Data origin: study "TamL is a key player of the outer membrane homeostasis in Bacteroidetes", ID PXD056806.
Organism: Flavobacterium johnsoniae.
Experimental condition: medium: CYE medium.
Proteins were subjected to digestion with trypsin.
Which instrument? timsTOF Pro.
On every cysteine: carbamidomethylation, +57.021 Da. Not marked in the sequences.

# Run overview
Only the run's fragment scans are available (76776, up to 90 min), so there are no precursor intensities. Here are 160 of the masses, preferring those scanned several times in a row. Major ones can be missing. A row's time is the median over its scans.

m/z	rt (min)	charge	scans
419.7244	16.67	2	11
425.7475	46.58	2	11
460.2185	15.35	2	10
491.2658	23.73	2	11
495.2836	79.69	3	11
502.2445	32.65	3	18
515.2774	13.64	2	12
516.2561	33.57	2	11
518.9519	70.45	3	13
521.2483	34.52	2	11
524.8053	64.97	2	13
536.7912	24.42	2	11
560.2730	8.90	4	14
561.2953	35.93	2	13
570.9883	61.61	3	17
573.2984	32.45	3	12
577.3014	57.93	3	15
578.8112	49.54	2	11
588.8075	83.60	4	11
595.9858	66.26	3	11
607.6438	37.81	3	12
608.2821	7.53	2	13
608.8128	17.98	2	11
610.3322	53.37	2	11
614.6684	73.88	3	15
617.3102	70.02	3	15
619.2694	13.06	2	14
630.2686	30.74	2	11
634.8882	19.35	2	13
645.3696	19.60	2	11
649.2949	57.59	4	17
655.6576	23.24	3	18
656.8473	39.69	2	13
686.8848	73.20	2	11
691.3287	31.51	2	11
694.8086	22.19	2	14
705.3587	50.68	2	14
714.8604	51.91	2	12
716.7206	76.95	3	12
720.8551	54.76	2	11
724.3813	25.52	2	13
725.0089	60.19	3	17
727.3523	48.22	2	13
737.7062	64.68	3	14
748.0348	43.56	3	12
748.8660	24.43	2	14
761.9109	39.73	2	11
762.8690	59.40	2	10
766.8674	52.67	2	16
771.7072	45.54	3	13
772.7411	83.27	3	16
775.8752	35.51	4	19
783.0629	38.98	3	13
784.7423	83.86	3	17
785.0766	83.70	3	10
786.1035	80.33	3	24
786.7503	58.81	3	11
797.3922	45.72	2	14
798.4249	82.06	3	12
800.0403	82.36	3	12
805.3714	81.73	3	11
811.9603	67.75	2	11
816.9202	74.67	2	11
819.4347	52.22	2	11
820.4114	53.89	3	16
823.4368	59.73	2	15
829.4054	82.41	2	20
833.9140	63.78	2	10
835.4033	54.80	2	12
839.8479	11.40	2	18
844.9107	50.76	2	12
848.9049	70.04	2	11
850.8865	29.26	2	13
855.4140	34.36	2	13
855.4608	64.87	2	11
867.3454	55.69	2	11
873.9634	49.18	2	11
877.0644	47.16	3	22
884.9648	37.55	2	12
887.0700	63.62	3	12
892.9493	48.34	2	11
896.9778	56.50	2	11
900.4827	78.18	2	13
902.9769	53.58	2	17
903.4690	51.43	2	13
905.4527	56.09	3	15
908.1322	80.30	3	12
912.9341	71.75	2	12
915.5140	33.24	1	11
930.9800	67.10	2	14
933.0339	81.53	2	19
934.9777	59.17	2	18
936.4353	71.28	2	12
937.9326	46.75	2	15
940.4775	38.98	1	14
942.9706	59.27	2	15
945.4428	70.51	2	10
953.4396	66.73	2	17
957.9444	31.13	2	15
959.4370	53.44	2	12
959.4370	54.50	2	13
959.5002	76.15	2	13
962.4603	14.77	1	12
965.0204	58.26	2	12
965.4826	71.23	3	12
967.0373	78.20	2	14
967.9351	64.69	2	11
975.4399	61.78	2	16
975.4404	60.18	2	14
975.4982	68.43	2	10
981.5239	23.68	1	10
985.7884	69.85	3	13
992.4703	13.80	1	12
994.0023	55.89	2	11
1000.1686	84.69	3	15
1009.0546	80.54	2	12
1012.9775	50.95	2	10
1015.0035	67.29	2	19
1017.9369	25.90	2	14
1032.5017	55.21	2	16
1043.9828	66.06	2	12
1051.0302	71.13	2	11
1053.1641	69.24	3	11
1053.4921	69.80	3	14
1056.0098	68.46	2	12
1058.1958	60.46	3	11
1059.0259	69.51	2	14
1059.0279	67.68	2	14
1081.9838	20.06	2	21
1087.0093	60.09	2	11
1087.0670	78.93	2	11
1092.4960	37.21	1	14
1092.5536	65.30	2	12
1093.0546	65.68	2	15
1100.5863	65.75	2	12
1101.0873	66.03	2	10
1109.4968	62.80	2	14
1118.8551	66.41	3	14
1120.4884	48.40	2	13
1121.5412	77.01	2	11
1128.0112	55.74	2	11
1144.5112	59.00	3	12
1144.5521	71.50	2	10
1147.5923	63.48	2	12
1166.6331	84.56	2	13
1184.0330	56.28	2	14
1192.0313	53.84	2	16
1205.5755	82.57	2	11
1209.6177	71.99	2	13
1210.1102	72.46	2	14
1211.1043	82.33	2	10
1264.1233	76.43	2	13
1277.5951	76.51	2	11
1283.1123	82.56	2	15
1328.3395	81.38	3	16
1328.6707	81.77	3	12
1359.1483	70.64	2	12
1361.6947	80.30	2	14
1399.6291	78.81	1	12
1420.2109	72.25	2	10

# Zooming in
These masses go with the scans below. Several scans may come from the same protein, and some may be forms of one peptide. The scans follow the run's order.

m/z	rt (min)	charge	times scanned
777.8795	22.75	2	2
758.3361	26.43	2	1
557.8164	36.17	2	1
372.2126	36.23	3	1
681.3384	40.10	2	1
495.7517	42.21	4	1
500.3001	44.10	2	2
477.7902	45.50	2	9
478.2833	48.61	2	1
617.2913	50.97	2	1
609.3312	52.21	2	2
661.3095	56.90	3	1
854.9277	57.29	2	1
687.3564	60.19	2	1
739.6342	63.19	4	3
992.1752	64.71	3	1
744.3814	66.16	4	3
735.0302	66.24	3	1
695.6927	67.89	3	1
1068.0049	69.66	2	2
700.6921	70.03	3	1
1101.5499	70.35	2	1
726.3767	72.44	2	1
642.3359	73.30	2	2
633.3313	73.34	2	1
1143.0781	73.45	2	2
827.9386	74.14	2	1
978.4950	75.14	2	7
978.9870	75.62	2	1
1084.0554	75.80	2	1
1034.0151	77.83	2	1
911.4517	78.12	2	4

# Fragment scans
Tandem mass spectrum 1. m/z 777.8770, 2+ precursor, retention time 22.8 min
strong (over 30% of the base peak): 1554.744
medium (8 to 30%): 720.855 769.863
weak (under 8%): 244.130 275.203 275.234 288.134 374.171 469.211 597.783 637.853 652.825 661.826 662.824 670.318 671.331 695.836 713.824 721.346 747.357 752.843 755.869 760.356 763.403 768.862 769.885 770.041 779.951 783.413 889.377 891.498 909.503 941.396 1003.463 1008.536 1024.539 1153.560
Peaks accounted for:
275.203,y2
909.503,y7
1024.539,y8
1153.560,y9
670.318,y10++
720.855,y11++
889.377,b7
763.403,y6-H2O
891.498,y7-H2O
661.826,y10-NH3++
768.862,parent-H2O++
1554.744,parent
Peptide candidates:
  NTWEDKDLYDKK: 99%
Protein: Phosphoenolpyruvate carboxykinase (ATP) (pckA, A5FK68)

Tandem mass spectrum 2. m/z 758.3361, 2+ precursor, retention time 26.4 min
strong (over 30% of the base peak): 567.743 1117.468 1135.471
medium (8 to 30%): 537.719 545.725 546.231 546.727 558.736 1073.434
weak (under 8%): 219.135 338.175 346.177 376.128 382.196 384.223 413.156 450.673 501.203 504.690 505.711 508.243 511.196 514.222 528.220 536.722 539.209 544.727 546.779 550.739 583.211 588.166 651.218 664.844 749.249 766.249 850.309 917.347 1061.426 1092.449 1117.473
Peaks accounted for: -
Peptide candidates: no confident match

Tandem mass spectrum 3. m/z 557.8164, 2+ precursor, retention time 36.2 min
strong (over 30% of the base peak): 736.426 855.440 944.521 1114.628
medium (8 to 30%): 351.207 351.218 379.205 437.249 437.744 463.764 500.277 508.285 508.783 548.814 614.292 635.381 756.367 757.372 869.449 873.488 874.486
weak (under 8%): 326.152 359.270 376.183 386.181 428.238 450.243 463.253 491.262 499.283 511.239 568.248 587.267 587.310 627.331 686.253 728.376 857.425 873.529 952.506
Peaks accounted for:
359.270,y3
635.381,y5
736.426,y6
873.488,y7
437.249,y7++
944.521,y8
508.285,y9++
379.205,b4
627.331,b6
756.367,b7
855.440,b8
428.238,y7-H2O++
463.764,y8-H2O++
499.283,y9-H2O++
351.218,a4
728.376,a7
548.814,parent-H2O++
1114.628,parent
386.181,int(HTF)
508.783,y9++ isotope
874.486,y7 isotope
Peptide candidates:
  VAAHTFEVLK: 99%
Protein: Hypothetical lipoprotein (Fjoh_2300, A5FHJ6)

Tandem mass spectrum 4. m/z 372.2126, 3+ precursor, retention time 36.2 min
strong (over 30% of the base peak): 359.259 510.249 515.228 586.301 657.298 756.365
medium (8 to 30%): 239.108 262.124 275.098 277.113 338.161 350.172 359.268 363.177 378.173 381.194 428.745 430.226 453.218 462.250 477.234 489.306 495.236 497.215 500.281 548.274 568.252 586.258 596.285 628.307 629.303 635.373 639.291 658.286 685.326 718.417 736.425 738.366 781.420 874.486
Same neutral mass as scan 3, at another charge and at about the same time. Shared peaks include that scan's b7, y3, y5 and y6.
Peaks accounted for:
359.268,y3
635.373,y5
736.425,y6
756.365,b7
718.417,y6-H2O
462.250,b5-H2O
738.366,b7-H2O
Peptide candidates:
  VAAHTFEVLK: 90%
Protein: Hypothetical lipoprotein (Fjoh_2300, A5FHJ6)

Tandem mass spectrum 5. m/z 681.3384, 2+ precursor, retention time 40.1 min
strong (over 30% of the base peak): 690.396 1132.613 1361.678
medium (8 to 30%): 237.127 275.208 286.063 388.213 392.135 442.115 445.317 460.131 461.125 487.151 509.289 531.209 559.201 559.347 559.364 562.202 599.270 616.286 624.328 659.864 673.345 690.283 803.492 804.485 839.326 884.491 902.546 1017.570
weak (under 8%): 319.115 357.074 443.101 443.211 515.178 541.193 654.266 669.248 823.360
Peaks accounted for:
275.208,y2
445.317,y4
559.364,y5
690.396,y6
803.492,y7
902.546,y8
1017.570,y9
509.289,y9++
1132.613,y10
624.328,y11++
460.131,b4
559.201,b5
442.115,b4-H2O
443.101,b4-NH3
541.193,b5-H2O
654.266,b6-H2O
599.270,b11-H2O++
531.209,a5
1361.678,parent
443.211,int(DDVL)
Peptide candidates:
  NDDDVLMNAVKK: 99%
Protein: Quinol:cytochrome c oxidoreductase membrane protein (SAMN05444388_101278, A0A1M5G713)

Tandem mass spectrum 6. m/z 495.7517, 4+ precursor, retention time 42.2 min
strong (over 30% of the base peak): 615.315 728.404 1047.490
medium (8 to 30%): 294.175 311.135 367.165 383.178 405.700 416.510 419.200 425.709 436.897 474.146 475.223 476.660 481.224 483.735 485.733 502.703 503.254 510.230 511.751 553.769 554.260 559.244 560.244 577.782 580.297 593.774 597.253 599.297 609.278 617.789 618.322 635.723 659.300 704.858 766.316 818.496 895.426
Peaks accounted for:
294.175,y2
615.315,y5
728.404,y6
483.735,b9++
475.223,b9-NH3++
617.789,b12-H2O++
510.230,int(HKED)
Peptide candidates:
  GQAISHKEDNATLSAYFK: 60%
  other: 40%
Protein: Uncharacterized protein (Fjoh_2533, A5FGV6), if the peptide is right

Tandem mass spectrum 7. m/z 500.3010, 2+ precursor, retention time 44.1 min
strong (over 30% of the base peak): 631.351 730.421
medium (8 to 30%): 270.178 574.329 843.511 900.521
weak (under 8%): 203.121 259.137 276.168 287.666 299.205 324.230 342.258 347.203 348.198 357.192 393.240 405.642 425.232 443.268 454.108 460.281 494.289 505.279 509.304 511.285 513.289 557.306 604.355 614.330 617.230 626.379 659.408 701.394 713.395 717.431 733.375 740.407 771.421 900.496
Peaks accounted for:
276.168,y2
347.203,y3
460.281,y4
574.329,y5
287.666,y5++
631.351,y6
730.421,y7
843.511,y8
900.521,y9
270.178,b3
259.137,y2-NH3
443.268,y4-NH3
557.306,y5-NH3
614.330,y6-NH3
713.395,y7-NH3
Peptide candidates:
  VGIVGNLATR: 99%
Protein: Drug resistance transporter, EmrB/QacA subfamily (SAMN05444388_102365, A0A1M5J2Y9)

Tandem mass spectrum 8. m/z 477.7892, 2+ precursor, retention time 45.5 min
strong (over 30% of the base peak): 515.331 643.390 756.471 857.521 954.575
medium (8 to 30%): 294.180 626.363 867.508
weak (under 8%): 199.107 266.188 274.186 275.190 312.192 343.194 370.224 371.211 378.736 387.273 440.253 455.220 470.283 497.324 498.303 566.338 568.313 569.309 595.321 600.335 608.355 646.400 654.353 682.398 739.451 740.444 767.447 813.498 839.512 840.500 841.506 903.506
Peaks accounted for:
274.186,y2
387.273,y3
515.331,y4
643.390,y5
756.471,y6
378.736,y6++
857.521,y7
199.107,b2
312.192,b3
440.253,b4
568.313,b5
498.303,y4-NH3
626.363,y5-NH3
739.451,y6-NH3
370.224,y6-NH3++
839.512,y7-H2O
840.500,y7-NH3
294.180,b3-H2O
954.575,parent
Peptide candidates:
  PTIQQLVR: 99%
Protein: Small ribosomal subunit protein uS12 (rpsL, A5FMY5)

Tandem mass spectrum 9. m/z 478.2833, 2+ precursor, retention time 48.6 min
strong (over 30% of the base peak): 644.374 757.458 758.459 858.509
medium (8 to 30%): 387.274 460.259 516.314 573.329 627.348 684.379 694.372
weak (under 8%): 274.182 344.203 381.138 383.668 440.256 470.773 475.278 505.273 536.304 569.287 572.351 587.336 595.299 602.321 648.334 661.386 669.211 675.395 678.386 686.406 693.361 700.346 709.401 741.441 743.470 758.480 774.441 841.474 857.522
Relative to scan 8, this peptide measures about 0.99 Da heavier. The peaks in common include scan 8's b4, y2 and y3. Shifted by that mass: that scan's y4 to 516.314, y5 to 644.374, y6 to 757.458, y7 to 858.509.
Peaks accounted for:
274.182,y2
387.274,y3
516.314,y4
644.374,y5
757.458,y6
858.509,y7
440.256,b4
569.287,b5
627.348,y5-NH3
841.474,y7-NH3
Peptide candidates:
  PTIQQ[Deamidated]LVR: 99%
Protein: Small ribosomal subunit protein uS12 (rpsL, A5FMY5)

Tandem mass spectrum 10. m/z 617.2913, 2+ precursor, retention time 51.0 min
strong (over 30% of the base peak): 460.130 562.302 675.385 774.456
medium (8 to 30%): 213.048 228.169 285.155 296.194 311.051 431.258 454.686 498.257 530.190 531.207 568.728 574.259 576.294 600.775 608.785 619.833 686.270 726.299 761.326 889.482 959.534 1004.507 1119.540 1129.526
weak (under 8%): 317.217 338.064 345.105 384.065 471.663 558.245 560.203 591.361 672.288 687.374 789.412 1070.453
Against scan 5, the neutral mass is about 128.09 Da lighter. Shared peaks include that scan's b4. Shifted by that mass: scan 5's y4 to 317.217 (y3 here), y5 to 431.258 (y4 here), y6 to 562.302 (y5 here), y7 to 675.385 (y6 here), y8 to 774.456 (y7 here).
Peaks accounted for:
317.217,y3
431.258,y4
562.302,y5
675.385,y6
774.456,y7
889.482,y8
1004.507,y9
1119.540,y10
345.105,b3
460.130,b4
672.288,b6
228.169,y2-H2O
213.048,b2-NH3
1070.453,b10-NH3
608.785,parent-NH3++
285.155,int(NAV)
Peptide candidates:
  NDDDVLMNAVK: 99%
Protein: Quinol:cytochrome c oxidoreductase membrane protein (SAMN05444388_101278, A0A1M5G713)

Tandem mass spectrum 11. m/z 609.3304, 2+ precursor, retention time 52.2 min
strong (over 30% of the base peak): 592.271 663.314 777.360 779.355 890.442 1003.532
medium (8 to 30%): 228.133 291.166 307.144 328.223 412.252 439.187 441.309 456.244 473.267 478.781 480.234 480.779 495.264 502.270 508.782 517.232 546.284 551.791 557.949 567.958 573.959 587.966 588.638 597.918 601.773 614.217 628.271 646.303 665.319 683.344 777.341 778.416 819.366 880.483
Peaks accounted for:
307.144,y2
592.271,y5
663.314,y6
777.360,y7
890.442,y8
1003.532,y9
502.270,y9++
328.223,b3
441.309,b4
228.133,int(LN)
Peptide candidates:
  TLLLNAGEVCK: 99%
Protein: cAMP-binding domain of CRP or a regulatory subunit of cAMP-dependent protein kinases (SAMN05444388_101169, A0A1M5FYL6)

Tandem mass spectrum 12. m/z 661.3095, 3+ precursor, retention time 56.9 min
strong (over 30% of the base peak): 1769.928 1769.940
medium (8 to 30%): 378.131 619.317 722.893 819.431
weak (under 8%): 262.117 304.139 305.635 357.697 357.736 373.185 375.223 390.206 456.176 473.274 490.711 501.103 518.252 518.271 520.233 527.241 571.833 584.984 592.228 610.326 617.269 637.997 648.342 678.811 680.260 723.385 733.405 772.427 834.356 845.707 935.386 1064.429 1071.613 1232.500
Peaks accounted for:
390.206,y3
518.271,y4
619.317,y5
819.431,y7
834.356,b8
1064.429,b10
373.185,y3-NH3
357.697,y6-H2O++
456.176,b5-NH3
1232.500,b12-H2O
378.131,int(DFD)
Peptide candidates:
  AGTNEVDFDDVSITQNTR: 90%
Protein: Phosphoenolpyruvate carboxykinase (ATP) (pckA, A5FK68)

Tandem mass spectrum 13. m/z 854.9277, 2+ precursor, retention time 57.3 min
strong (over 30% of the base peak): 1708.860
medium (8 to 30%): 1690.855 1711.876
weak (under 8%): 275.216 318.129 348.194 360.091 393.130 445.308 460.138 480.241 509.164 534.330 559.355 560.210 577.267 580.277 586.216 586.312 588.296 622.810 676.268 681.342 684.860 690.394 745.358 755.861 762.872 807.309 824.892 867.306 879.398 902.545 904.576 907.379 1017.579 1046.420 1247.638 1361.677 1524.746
Relative to scan 5, this peptide measures about 347.18 Da heavier. The peaks in common include scan 5's y4, y5, y6, y8 and y9. Moved by the same mass: scan 5's b4 to 807.309 (b7 here).
Peaks accounted for:
445.308,y4
559.355,y5
690.394,y6
902.545,y8
1017.579,y9
1247.638,y11
1361.677,y12
681.342,y12++
1524.746,y13
762.872,y13++
348.194,b3
577.267,b5
807.309,b7
1708.860,parent
Peptide candidates:
  AIYNDDDVLMNAVKK: 99%
Protein: Quinol:cytochrome c oxidoreductase membrane protein (SAMN05444388_101278, A0A1M5G713)

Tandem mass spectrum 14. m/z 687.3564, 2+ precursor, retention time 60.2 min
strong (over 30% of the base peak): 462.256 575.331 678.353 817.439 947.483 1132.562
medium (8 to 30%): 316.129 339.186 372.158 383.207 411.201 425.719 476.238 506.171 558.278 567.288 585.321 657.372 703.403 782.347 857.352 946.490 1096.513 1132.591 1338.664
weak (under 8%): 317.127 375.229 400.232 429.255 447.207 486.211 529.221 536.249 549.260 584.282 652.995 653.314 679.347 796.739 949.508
Peaks accounted for:
375.229,y3
462.256,y4
575.331,y5
703.403,y6
817.439,y7
946.490,y8
1132.562,y9
558.278,y9-NH3++
411.201,b3-NH3
653.314,b5-H2O
782.347,b6-NH3
1096.513,b9-H2O
400.232,a3
678.353,parent-H2O++
316.129,int(WE)
Peptide candidates:
  QLWENQISDLK: 99%
Protein: START-like domain-containing protein (SAMN05444388_103124, A0A1M5KLA1)

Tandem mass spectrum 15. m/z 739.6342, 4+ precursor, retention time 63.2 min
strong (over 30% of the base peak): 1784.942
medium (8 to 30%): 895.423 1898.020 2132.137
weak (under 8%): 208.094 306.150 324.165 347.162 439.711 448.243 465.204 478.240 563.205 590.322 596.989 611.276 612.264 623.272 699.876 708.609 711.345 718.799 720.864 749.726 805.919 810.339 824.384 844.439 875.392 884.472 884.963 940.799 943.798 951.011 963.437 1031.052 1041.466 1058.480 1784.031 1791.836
Peaks accounted for:
844.439,y15++
1784.942,y16
1898.020,y17
1031.052,y18++
2132.137,y19
611.276,b6
824.384,b8
895.423,b9
1058.480,b10
884.472,y16-NH3++
465.204,b5-NH3
1041.466,b10-NH3
Peptide candidates:
  LT[Dehydrated]NGNEVNAYIPGEGHNLQEHSIVLVR: 30%
  LTNGNE[Dehydrated]VNAYIPGEGHNLQEHSIVLVR: 5%
  other: 65%
Protein: Small ribosomal subunit protein uS12 (rpsL, A5FMY5), if the peptide is right

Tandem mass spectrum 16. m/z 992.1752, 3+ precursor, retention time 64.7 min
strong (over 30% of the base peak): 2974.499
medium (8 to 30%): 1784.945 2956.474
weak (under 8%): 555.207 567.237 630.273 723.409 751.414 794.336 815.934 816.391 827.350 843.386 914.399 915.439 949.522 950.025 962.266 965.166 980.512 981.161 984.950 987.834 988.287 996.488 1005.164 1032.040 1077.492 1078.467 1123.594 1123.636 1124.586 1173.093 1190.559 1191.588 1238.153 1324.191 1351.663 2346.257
Peaks accounted for:
751.414,y13++
815.934,y14++
1784.945,y16
949.522,y17++
1123.594,y20++
630.273,b6
843.386,b8
1077.492,b10
1190.559,b11
2974.499,parent
Peptide candidates:
  LTN[Deamidated]GNEVNAYIPGEGHNLQEHSIVLVR: 75%
  LTNGN[Deamidated]EVNAYIPGEGHNLQEHSIVLVR: 10%
  other: 15%
Protein: Small ribosomal subunit protein uS12 (rpsL, A5FMY5)

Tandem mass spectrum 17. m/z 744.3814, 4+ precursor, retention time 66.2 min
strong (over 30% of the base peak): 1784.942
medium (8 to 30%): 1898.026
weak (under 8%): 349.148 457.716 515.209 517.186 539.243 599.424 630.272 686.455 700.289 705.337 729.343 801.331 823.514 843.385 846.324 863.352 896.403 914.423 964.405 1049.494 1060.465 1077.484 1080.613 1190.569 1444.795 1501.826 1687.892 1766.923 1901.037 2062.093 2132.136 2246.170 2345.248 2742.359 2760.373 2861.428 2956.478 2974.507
Peaks accounted for:
599.424,y5
686.455,y6
823.514,y7
1080.613,y9
1444.795,y12
1501.826,y13
1687.892,y15
1784.942,y16
1898.026,y17
2132.136,y19
2246.170,y20
2345.248,y21
2760.373,y25
2861.428,y26
630.272,b6
729.343,b7
843.385,b8
914.423,b9
1077.484,b10
1190.569,b11
1766.923,y16-H2O
2742.359,y25-H2O
896.403,b9-H2O
1060.465,b10-NH3
1049.494,a10
2974.507,parent
349.148,int(NAY)
Peptide candidates:
  LTN[Deamidated]GNEVNAYIPGEGHNLQEHSIVLVR: 85%
  LTNGN[Deamidated]EVNAYIPGEGHNLQEHSIVLVR: 10%
Protein: Small ribosomal subunit protein uS12 (rpsL, A5FMY5)

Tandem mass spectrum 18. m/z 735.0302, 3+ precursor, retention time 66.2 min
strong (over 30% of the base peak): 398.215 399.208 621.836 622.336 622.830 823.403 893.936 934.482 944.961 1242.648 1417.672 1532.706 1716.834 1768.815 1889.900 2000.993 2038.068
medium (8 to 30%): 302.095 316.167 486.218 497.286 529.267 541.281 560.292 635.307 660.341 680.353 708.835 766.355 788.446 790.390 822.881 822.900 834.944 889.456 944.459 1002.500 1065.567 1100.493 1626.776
Peaks accounted for:
398.215,y3
497.286,y4
660.341,y5
1002.500,y8
708.835,y12++
766.355,y13++
822.900,y14++
893.936,y16++
944.459,y17++
2000.993,y18
316.167,b3
1100.493,y9-NH3
1626.776,y14-H2O
399.208,b4-H2O
541.281,b6-H2O
Peptide candidates:
  AMITAALN[Deamidated]GELDNVEYVNHK: 95%
Protein: Phosphoenolpyruvate carboxykinase (ATP) (pckA, A5FK68)

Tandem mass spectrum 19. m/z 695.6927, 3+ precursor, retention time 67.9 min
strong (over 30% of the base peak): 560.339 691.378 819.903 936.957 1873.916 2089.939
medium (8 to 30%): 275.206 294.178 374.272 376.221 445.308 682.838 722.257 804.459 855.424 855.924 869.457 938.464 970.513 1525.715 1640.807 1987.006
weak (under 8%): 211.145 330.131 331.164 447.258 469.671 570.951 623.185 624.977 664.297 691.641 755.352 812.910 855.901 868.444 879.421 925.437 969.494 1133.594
Peaks accounted for:
275.206,y2
374.272,y3
445.308,y4
691.378,y6
804.459,y7
1133.594,y10
819.903,y14++
855.424,y15++
936.957,y16++
376.221,b3
447.258,b4
560.339,b5
1525.715,b13
Peptide candidates:
  VIYAIYNDDDVLMN[Deamidated]AVKK: 99%
Protein: Quinol:cytochrome c oxidoreductase membrane protein (SAMN05444388_101278, A0A1M5G713)

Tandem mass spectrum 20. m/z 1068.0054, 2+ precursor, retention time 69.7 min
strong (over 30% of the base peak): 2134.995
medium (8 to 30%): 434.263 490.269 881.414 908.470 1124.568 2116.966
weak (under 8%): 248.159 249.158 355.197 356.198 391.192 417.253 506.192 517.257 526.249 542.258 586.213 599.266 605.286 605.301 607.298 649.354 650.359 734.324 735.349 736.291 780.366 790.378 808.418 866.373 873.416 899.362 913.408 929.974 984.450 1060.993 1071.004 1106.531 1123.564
Peaks accounted for:
248.159,y2
434.263,y4
649.354,y6
908.470,y9
1123.564,y11
391.192,b3
490.269,b4
605.286,b5
734.324,b6
881.414,b7
790.378,y8-NH3
1106.531,y11-NH3
249.158,a2
2134.995,parent
Peptide candidates:
  YINVDEFMSQTSANTSVTK: 99%
Protein: AsmA protein (SAMN05444388_101386, A0A1M5GF48)

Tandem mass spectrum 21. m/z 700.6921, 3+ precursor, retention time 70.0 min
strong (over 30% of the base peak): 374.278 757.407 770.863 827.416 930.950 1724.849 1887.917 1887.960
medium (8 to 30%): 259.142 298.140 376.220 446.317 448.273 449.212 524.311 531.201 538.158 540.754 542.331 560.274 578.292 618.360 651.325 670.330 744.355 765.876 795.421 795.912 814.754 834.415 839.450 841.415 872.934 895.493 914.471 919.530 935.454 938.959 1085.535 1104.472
Relative to scan 19, the neutral mass is about 15.00 Da heavier. Recurring here: that scan's b3 and y3. Shifted by that mass, divided by the ion's charge: that scan's y14++ to 827.416.
Peaks accounted for:
374.278,y3
770.863,y13++
827.416,y14++
1724.849,y15
1887.917,y16
376.220,b3
542.331,b5-H2O
935.454,b8-NH3
Peptide candidates:
  VIYAIYNDDDVLM[Oxidation]NAVKK: 90%
Protein: Quinol:cytochrome c oxidoreductase membrane protein (SAMN05444388_101278, A0A1M5G713)

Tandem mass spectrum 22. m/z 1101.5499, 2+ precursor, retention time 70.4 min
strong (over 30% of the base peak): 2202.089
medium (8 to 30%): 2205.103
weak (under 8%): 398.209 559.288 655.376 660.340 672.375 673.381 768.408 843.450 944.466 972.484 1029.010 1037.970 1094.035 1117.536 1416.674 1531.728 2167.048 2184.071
Peaks accounted for:
398.209,y3
660.340,y5
1117.536,y9
1416.674,y12
559.288,b6
672.375,b7
843.450,b9
972.484,b10
768.408,b8-H2O
2202.089,parent
Peptide candidates:
  AMITAALNGELDNVEYVNHK: 90%
Protein: Phosphoenolpyruvate carboxykinase (ATP) (pckA, A5FK68)

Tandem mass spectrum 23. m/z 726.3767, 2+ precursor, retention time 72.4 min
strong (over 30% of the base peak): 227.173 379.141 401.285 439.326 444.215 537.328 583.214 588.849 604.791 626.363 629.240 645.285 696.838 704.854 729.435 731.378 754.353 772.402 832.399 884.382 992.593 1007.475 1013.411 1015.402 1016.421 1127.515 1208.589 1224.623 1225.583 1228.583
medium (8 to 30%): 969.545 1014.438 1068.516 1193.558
Peaks accounted for:
884.382,y7
1013.411,y8
1225.583,y10
227.173,b2
439.326,b4
Peptide candidates:
  ILVIEDDISFCK: 90%
Protein: Two-component system, NtrC family, response regulator HydG (SAMN05444388_111137, A0A1M5THR4)

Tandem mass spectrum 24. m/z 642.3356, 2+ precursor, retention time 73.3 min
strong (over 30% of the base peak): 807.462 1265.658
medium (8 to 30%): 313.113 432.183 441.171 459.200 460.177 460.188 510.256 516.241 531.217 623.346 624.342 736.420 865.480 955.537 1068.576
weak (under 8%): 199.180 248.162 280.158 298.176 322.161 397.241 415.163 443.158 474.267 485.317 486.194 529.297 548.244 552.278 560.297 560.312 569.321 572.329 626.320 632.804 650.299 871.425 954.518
Peaks accounted for:
248.162,y2
510.256,y4
623.346,y5
736.420,y6
807.462,y7
954.518,y8
1068.576,y9
548.244,b5
313.113,b3-NH3
459.200,b4-H2O
460.188,b4-NH3
531.217,b5-NH3
871.425,b8-H2O
Peptide candidates:
  QSNFAILDFTK: 99%
Protein: Phosphoenolpyruvate carboxykinase (ATP) (pckA, A5FK68)

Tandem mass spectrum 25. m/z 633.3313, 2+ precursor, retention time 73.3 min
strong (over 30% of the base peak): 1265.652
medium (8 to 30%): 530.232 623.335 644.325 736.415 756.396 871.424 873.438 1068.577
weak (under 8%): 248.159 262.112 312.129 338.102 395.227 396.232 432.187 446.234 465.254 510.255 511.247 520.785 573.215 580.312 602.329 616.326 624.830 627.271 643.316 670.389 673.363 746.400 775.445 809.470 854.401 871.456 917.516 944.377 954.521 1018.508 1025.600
Relative to scan 24, this peptide measures about 18.01 Da lighter. Shared peaks include that scan's y2, y4, y5, y6, y8 and y9. Moved by the same mass: scan 24's b5 to 530.232.
Peaks accounted for:
248.159,y2
395.227,y3
510.255,y4
623.335,y5
736.415,y6
954.521,y8
1068.577,y9
312.129,b3
530.232,b5
643.316,b6
756.396,b7
871.424,b8
1018.508,b9
854.401,b8-NH3
1265.652,parent
446.234,int(NFAI)
Peptide candidates:
  QS[Dehydrated]NFAILDFTK: 85%
  other: 15%
Protein: Phosphoenolpyruvate carboxykinase (ATP) (pckA, A5FK68)

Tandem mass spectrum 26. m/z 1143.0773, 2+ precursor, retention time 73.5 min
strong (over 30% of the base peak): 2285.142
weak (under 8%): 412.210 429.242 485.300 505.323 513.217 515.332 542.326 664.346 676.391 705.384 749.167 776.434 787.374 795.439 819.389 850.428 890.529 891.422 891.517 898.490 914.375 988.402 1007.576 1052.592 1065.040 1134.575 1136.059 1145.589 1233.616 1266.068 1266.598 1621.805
Peaks accounted for:
429.242,b4
542.326,b5
705.384,b6
776.434,b7
1052.592,b9
412.210,b4-NH3
1134.575,parent-NH3++
2285.142,parent
Peptide candidates:
  SNKVIYAIYNDDDVLMNAVK: 90%
Protein: Quinol:cytochrome c oxidoreductase membrane protein (SAMN05444388_101278, A0A1M5G713)

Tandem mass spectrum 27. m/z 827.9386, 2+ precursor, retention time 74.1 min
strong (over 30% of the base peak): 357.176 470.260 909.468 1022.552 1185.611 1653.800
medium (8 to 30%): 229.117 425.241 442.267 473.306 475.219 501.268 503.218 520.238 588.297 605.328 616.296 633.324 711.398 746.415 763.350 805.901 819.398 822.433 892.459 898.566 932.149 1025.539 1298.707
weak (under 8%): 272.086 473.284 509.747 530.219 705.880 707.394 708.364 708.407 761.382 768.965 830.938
Peaks accounted for:
473.306,y4
822.433,y7
909.468,y8
1022.552,y9
1185.611,y10
1298.707,y11
229.117,b2
357.176,b3
470.260,b4
633.324,b5
746.415,b6
616.296,b5-NH3
442.267,a4
605.328,a5
520.238,int(DQIY)
Peptide candidates:
  IDQIYLSDSFINVK: 99%
Protein: AsmA protein (SAMN05444388_101386, A0A1M5GF48)

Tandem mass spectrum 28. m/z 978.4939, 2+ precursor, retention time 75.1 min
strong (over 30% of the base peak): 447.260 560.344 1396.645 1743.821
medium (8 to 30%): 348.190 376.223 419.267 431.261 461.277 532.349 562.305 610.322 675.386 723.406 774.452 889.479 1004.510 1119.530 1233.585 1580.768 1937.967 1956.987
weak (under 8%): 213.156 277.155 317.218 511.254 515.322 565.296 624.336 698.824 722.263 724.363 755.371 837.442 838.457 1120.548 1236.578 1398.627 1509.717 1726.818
Compared with scan 26, this peptide measures about 329.17 Da lighter. Moved by the same mass: scan 26's b5 to 213.156 (b2 here), b6 to 376.223 (b3 here), b7 to 447.260 (b4 here).
Peaks accounted for:
317.218,y3
431.261,y4
562.305,y5
675.386,y6
774.452,y7
889.479,y8
1004.510,y9
1119.530,y10
1233.585,y11
1396.645,y12
698.824,y12++
1509.717,y13
755.371,y13++
1580.768,y14
1743.821,y15
213.156,b2
376.223,b3
447.260,b4
560.344,b5
723.406,b6
837.442,b7
1726.818,y15-NH3
419.267,a4
532.349,a5
277.155,int(IY)
348.190,int(IYA)
461.277,int(IYAI)
511.254,int(YAIY)
Peptide candidates:
  VIYAIYNDDDVLMNAVK: 99%
Protein: Quinol:cytochrome c oxidoreductase membrane protein (SAMN05444388_101278, A0A1M5G713)

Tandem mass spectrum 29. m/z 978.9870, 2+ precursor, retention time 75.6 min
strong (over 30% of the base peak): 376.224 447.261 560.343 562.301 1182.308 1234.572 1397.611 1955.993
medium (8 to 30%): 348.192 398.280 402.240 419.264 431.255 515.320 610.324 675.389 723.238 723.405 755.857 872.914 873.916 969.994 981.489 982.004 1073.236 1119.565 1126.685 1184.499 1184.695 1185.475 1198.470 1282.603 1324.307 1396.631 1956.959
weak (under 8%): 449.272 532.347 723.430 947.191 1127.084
Against scan 28, this peptide measures about 0.99 Da heavier. Shared peaks include that scan's b3, b4, b5, b6, y4, y5 and y6. Shifted by that mass, divided by the ion's charge: scan 28's y11 to 1234.572, y12 to 1397.611, y13++ to 755.857.
Peaks accounted for:
431.255,y4
562.301,y5
675.389,y6
1234.572,y11
1397.611,y12
755.857,y13++
872.914,y15++
376.224,b3
447.261,b4
560.343,b5
723.405,b6
1282.603,b11
419.264,a4
532.347,a5
969.994,parent-H2O++
1956.959,parent
348.192,int(IYA)
Peptide candidates:
  VIYAIYN[Deamidated]DDDVLMNAVK: 90%
Protein: Quinol:cytochrome c oxidoreductase membrane protein (SAMN05444388_101278, A0A1M5G713)

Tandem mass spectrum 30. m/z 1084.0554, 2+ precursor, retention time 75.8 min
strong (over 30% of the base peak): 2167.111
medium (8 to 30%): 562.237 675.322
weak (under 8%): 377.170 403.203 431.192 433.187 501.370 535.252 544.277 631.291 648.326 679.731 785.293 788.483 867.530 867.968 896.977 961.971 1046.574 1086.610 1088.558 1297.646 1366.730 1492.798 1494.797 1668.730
Peaks accounted for:
501.370,y4
788.483,y7
1046.574,y9
1492.798,y13
867.968,y15++
433.187,b4
562.237,b5
675.322,b6
2167.111,parent
Peptide candidates:
  MIMGEIPVSYEEASELLKK: 90%
Protein: N-acetylmuramic acid 6-phosphate etherase (murQ, A0A1M5P4X9)

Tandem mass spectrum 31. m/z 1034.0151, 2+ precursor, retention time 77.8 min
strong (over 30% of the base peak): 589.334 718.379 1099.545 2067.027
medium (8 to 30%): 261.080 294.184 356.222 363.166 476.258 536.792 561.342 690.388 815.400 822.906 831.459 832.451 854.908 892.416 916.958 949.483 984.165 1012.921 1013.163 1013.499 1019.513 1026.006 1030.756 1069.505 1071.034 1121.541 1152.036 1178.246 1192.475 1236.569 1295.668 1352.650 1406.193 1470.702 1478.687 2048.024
Peaks accounted for:
1121.541,y9
1236.569,y10
1478.687,y12
916.958,y15++
363.166,b3
476.258,b4
589.334,b5
718.379,b6
831.459,b7
561.342,a5
2067.027,parent
Peptide candidates:
  YAQLIEIDPSIEVFCNR: 90%
Protein: 2-succinyl-5-enolpyruvyl-6-hydroxy-3-cyclohexene-1-carboxylate synthase (menD, A5FG67)

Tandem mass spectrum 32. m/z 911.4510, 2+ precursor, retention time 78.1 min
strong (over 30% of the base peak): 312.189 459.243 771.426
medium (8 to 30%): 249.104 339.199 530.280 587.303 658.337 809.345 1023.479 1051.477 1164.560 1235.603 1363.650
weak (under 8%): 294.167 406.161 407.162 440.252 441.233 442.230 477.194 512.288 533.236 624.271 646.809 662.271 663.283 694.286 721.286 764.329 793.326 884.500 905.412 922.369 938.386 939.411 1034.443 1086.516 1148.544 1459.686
Peaks accounted for:
249.104,y2
459.243,y4
530.280,y5
587.303,y6
658.337,y7
771.426,y8
884.500,y9
406.161,b3
624.271,b5
809.345,b7
938.386,b8
1051.477,b9
1164.560,b10
1235.603,b11
1363.650,b13
441.233,y4-H2O
721.286,b6-NH3
1034.443,b9-NH3
1023.479,a9
312.189,int(PIT)
477.194,int(EEFA)
Peptide candidates:
  FEEFANAEILAGAPITE: 99%
Protein: Phosphoenolpyruvate carboxykinase (ATP) (pckA, A5FK68)

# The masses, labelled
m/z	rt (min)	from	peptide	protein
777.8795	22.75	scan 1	NTWEDKDLYDKK	pckA
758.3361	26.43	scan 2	unassigned	-
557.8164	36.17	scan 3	VAAHTFEVLK	Hypothetical lipoprotein (A5FHJ6)
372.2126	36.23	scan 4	VAAHTFEVLK	Hypothetical lipoprotein (A5FHJ6)
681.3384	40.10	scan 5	NDDDVLMNAVKK	Quinol:cytochrome c oxidoreductase membrane protein (A0A1M5G713)
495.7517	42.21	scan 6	GQAISHKEDNATLSAYFK (uncertain)	Uncharacterized protein (A5FGV6), if the peptide is right
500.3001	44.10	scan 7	VGIVGNLATR	Drug resistance transporter, EmrB/QacA subfamily (A0A1M5J2Y9)
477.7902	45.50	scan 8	PTIQQLVR	rpsL
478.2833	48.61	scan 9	PTIQQ[Deamidated]LVR	rpsL
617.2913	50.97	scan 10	NDDDVLMNAVK	Quinol:cytochrome c oxidoreductase membrane protein (A0A1M5G713)
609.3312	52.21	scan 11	TLLLNAGEVCK	cAMP-binding domain of CRP or a regulatory subunit of cAMP-dependent protein kinases (A0A1M5FYL6)
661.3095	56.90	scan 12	AGTNEVDFDDVSITQNTR	pckA
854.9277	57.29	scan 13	AIYNDDDVLMNAVKK	Quinol:cytochrome c oxidoreductase membrane protein (A0A1M5G713)
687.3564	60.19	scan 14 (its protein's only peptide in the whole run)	QLWENQISDLK	START-like domain-containing protein (A0A1M5KLA1) (rests on one peptide)
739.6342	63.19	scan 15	LT[Dehydrated]NGNEVNAYIPGEGHNLQEHSIVLVR (only a guess)	rpsL, if the peptide is right
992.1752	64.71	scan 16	LTN[Deamidated]GNEVNAYIPGEGHNLQEHSIVLVR (site uncertain)	rpsL
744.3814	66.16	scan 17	LTN[Deamidated]GNEVNAYIPGEGHNLQEHSIVLVR (site uncertain)	rpsL
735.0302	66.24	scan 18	AMITAALN[Deamidated]GELDNVEYVNHK	pckA
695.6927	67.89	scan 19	VIYAIYNDDDVLMN[Deamidated]AVKK	Quinol:cytochrome c oxidoreductase membrane protein (A0A1M5G713)
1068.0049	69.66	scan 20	YINVDEFMSQTSANTSVTK	AsmA protein (A0A1M5GF48)
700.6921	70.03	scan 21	VIYAIYNDDDVLM[Oxidation]NAVKK	Quinol:cytochrome c oxidoreductase membrane protein (A0A1M5G713)
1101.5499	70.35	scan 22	AMITAALNGELDNVEYVNHK	pckA
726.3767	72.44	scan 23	ILVIEDDISFCK	Two-component system, NtrC family, response regulator HydG (A0A1M5THR4)
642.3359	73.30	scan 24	QSNFAILDFTK	pckA
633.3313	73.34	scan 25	QS[Dehydrated]NFAILDFTK	pckA
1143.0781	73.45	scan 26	SNKVIYAIYNDDDVLMNAVK	Quinol:cytochrome c oxidoreductase membrane protein (A0A1M5G713)
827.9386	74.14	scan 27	IDQIYLSDSFINVK	AsmA protein (A0A1M5GF48)
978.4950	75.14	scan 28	VIYAIYNDDDVLMNAVK	Quinol:cytochrome c oxidoreductase membrane protein (A0A1M5G713)
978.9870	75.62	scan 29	VIYAIYN[Deamidated]DDDVLMNAVK	Quinol:cytochrome c oxidoreductase membrane protein (A0A1M5G713)
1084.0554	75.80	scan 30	MIMGEIPVSYEEASELLKK	murQ
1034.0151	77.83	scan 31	YAQLIEIDPSIEVFCNR	menD
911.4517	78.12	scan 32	FEEFANAEILAGAPITE	pckA

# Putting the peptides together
- Scans 1, 12, 18, 22, 24, 25 and 32: 5 peptides of Phosphoenolpyruvate carboxykinase (ATP) (pckA, A5FK68). These scans cover residues 175-185, 307-324, 451-470, 492-503 and 518-534 of its 534 residues.
- Scans 5, 10, 13, 19, 21, 26, 28 and 29: 6 peptides of Quinol:cytochrome c oxidoreductase membrane protein (SAMN05444388_101278, A0A1M5G713). These scans cover residues 2-22 of its 174 residues.
- Scans 8, 9, 16 and 17: 2 peptides of Small ribosomal subunit protein uS12 (rpsL, A5FMY5). These scans cover residues 2-9 and 57-83 of its 127 residues. Scan 15 may belong here too.
- Scans 20 and 27: 2 peptides of AsmA protein (SAMN05444388_101386, A0A1M5GF48). These scans cover residues 114-127 and 637-655 of its 919 residues.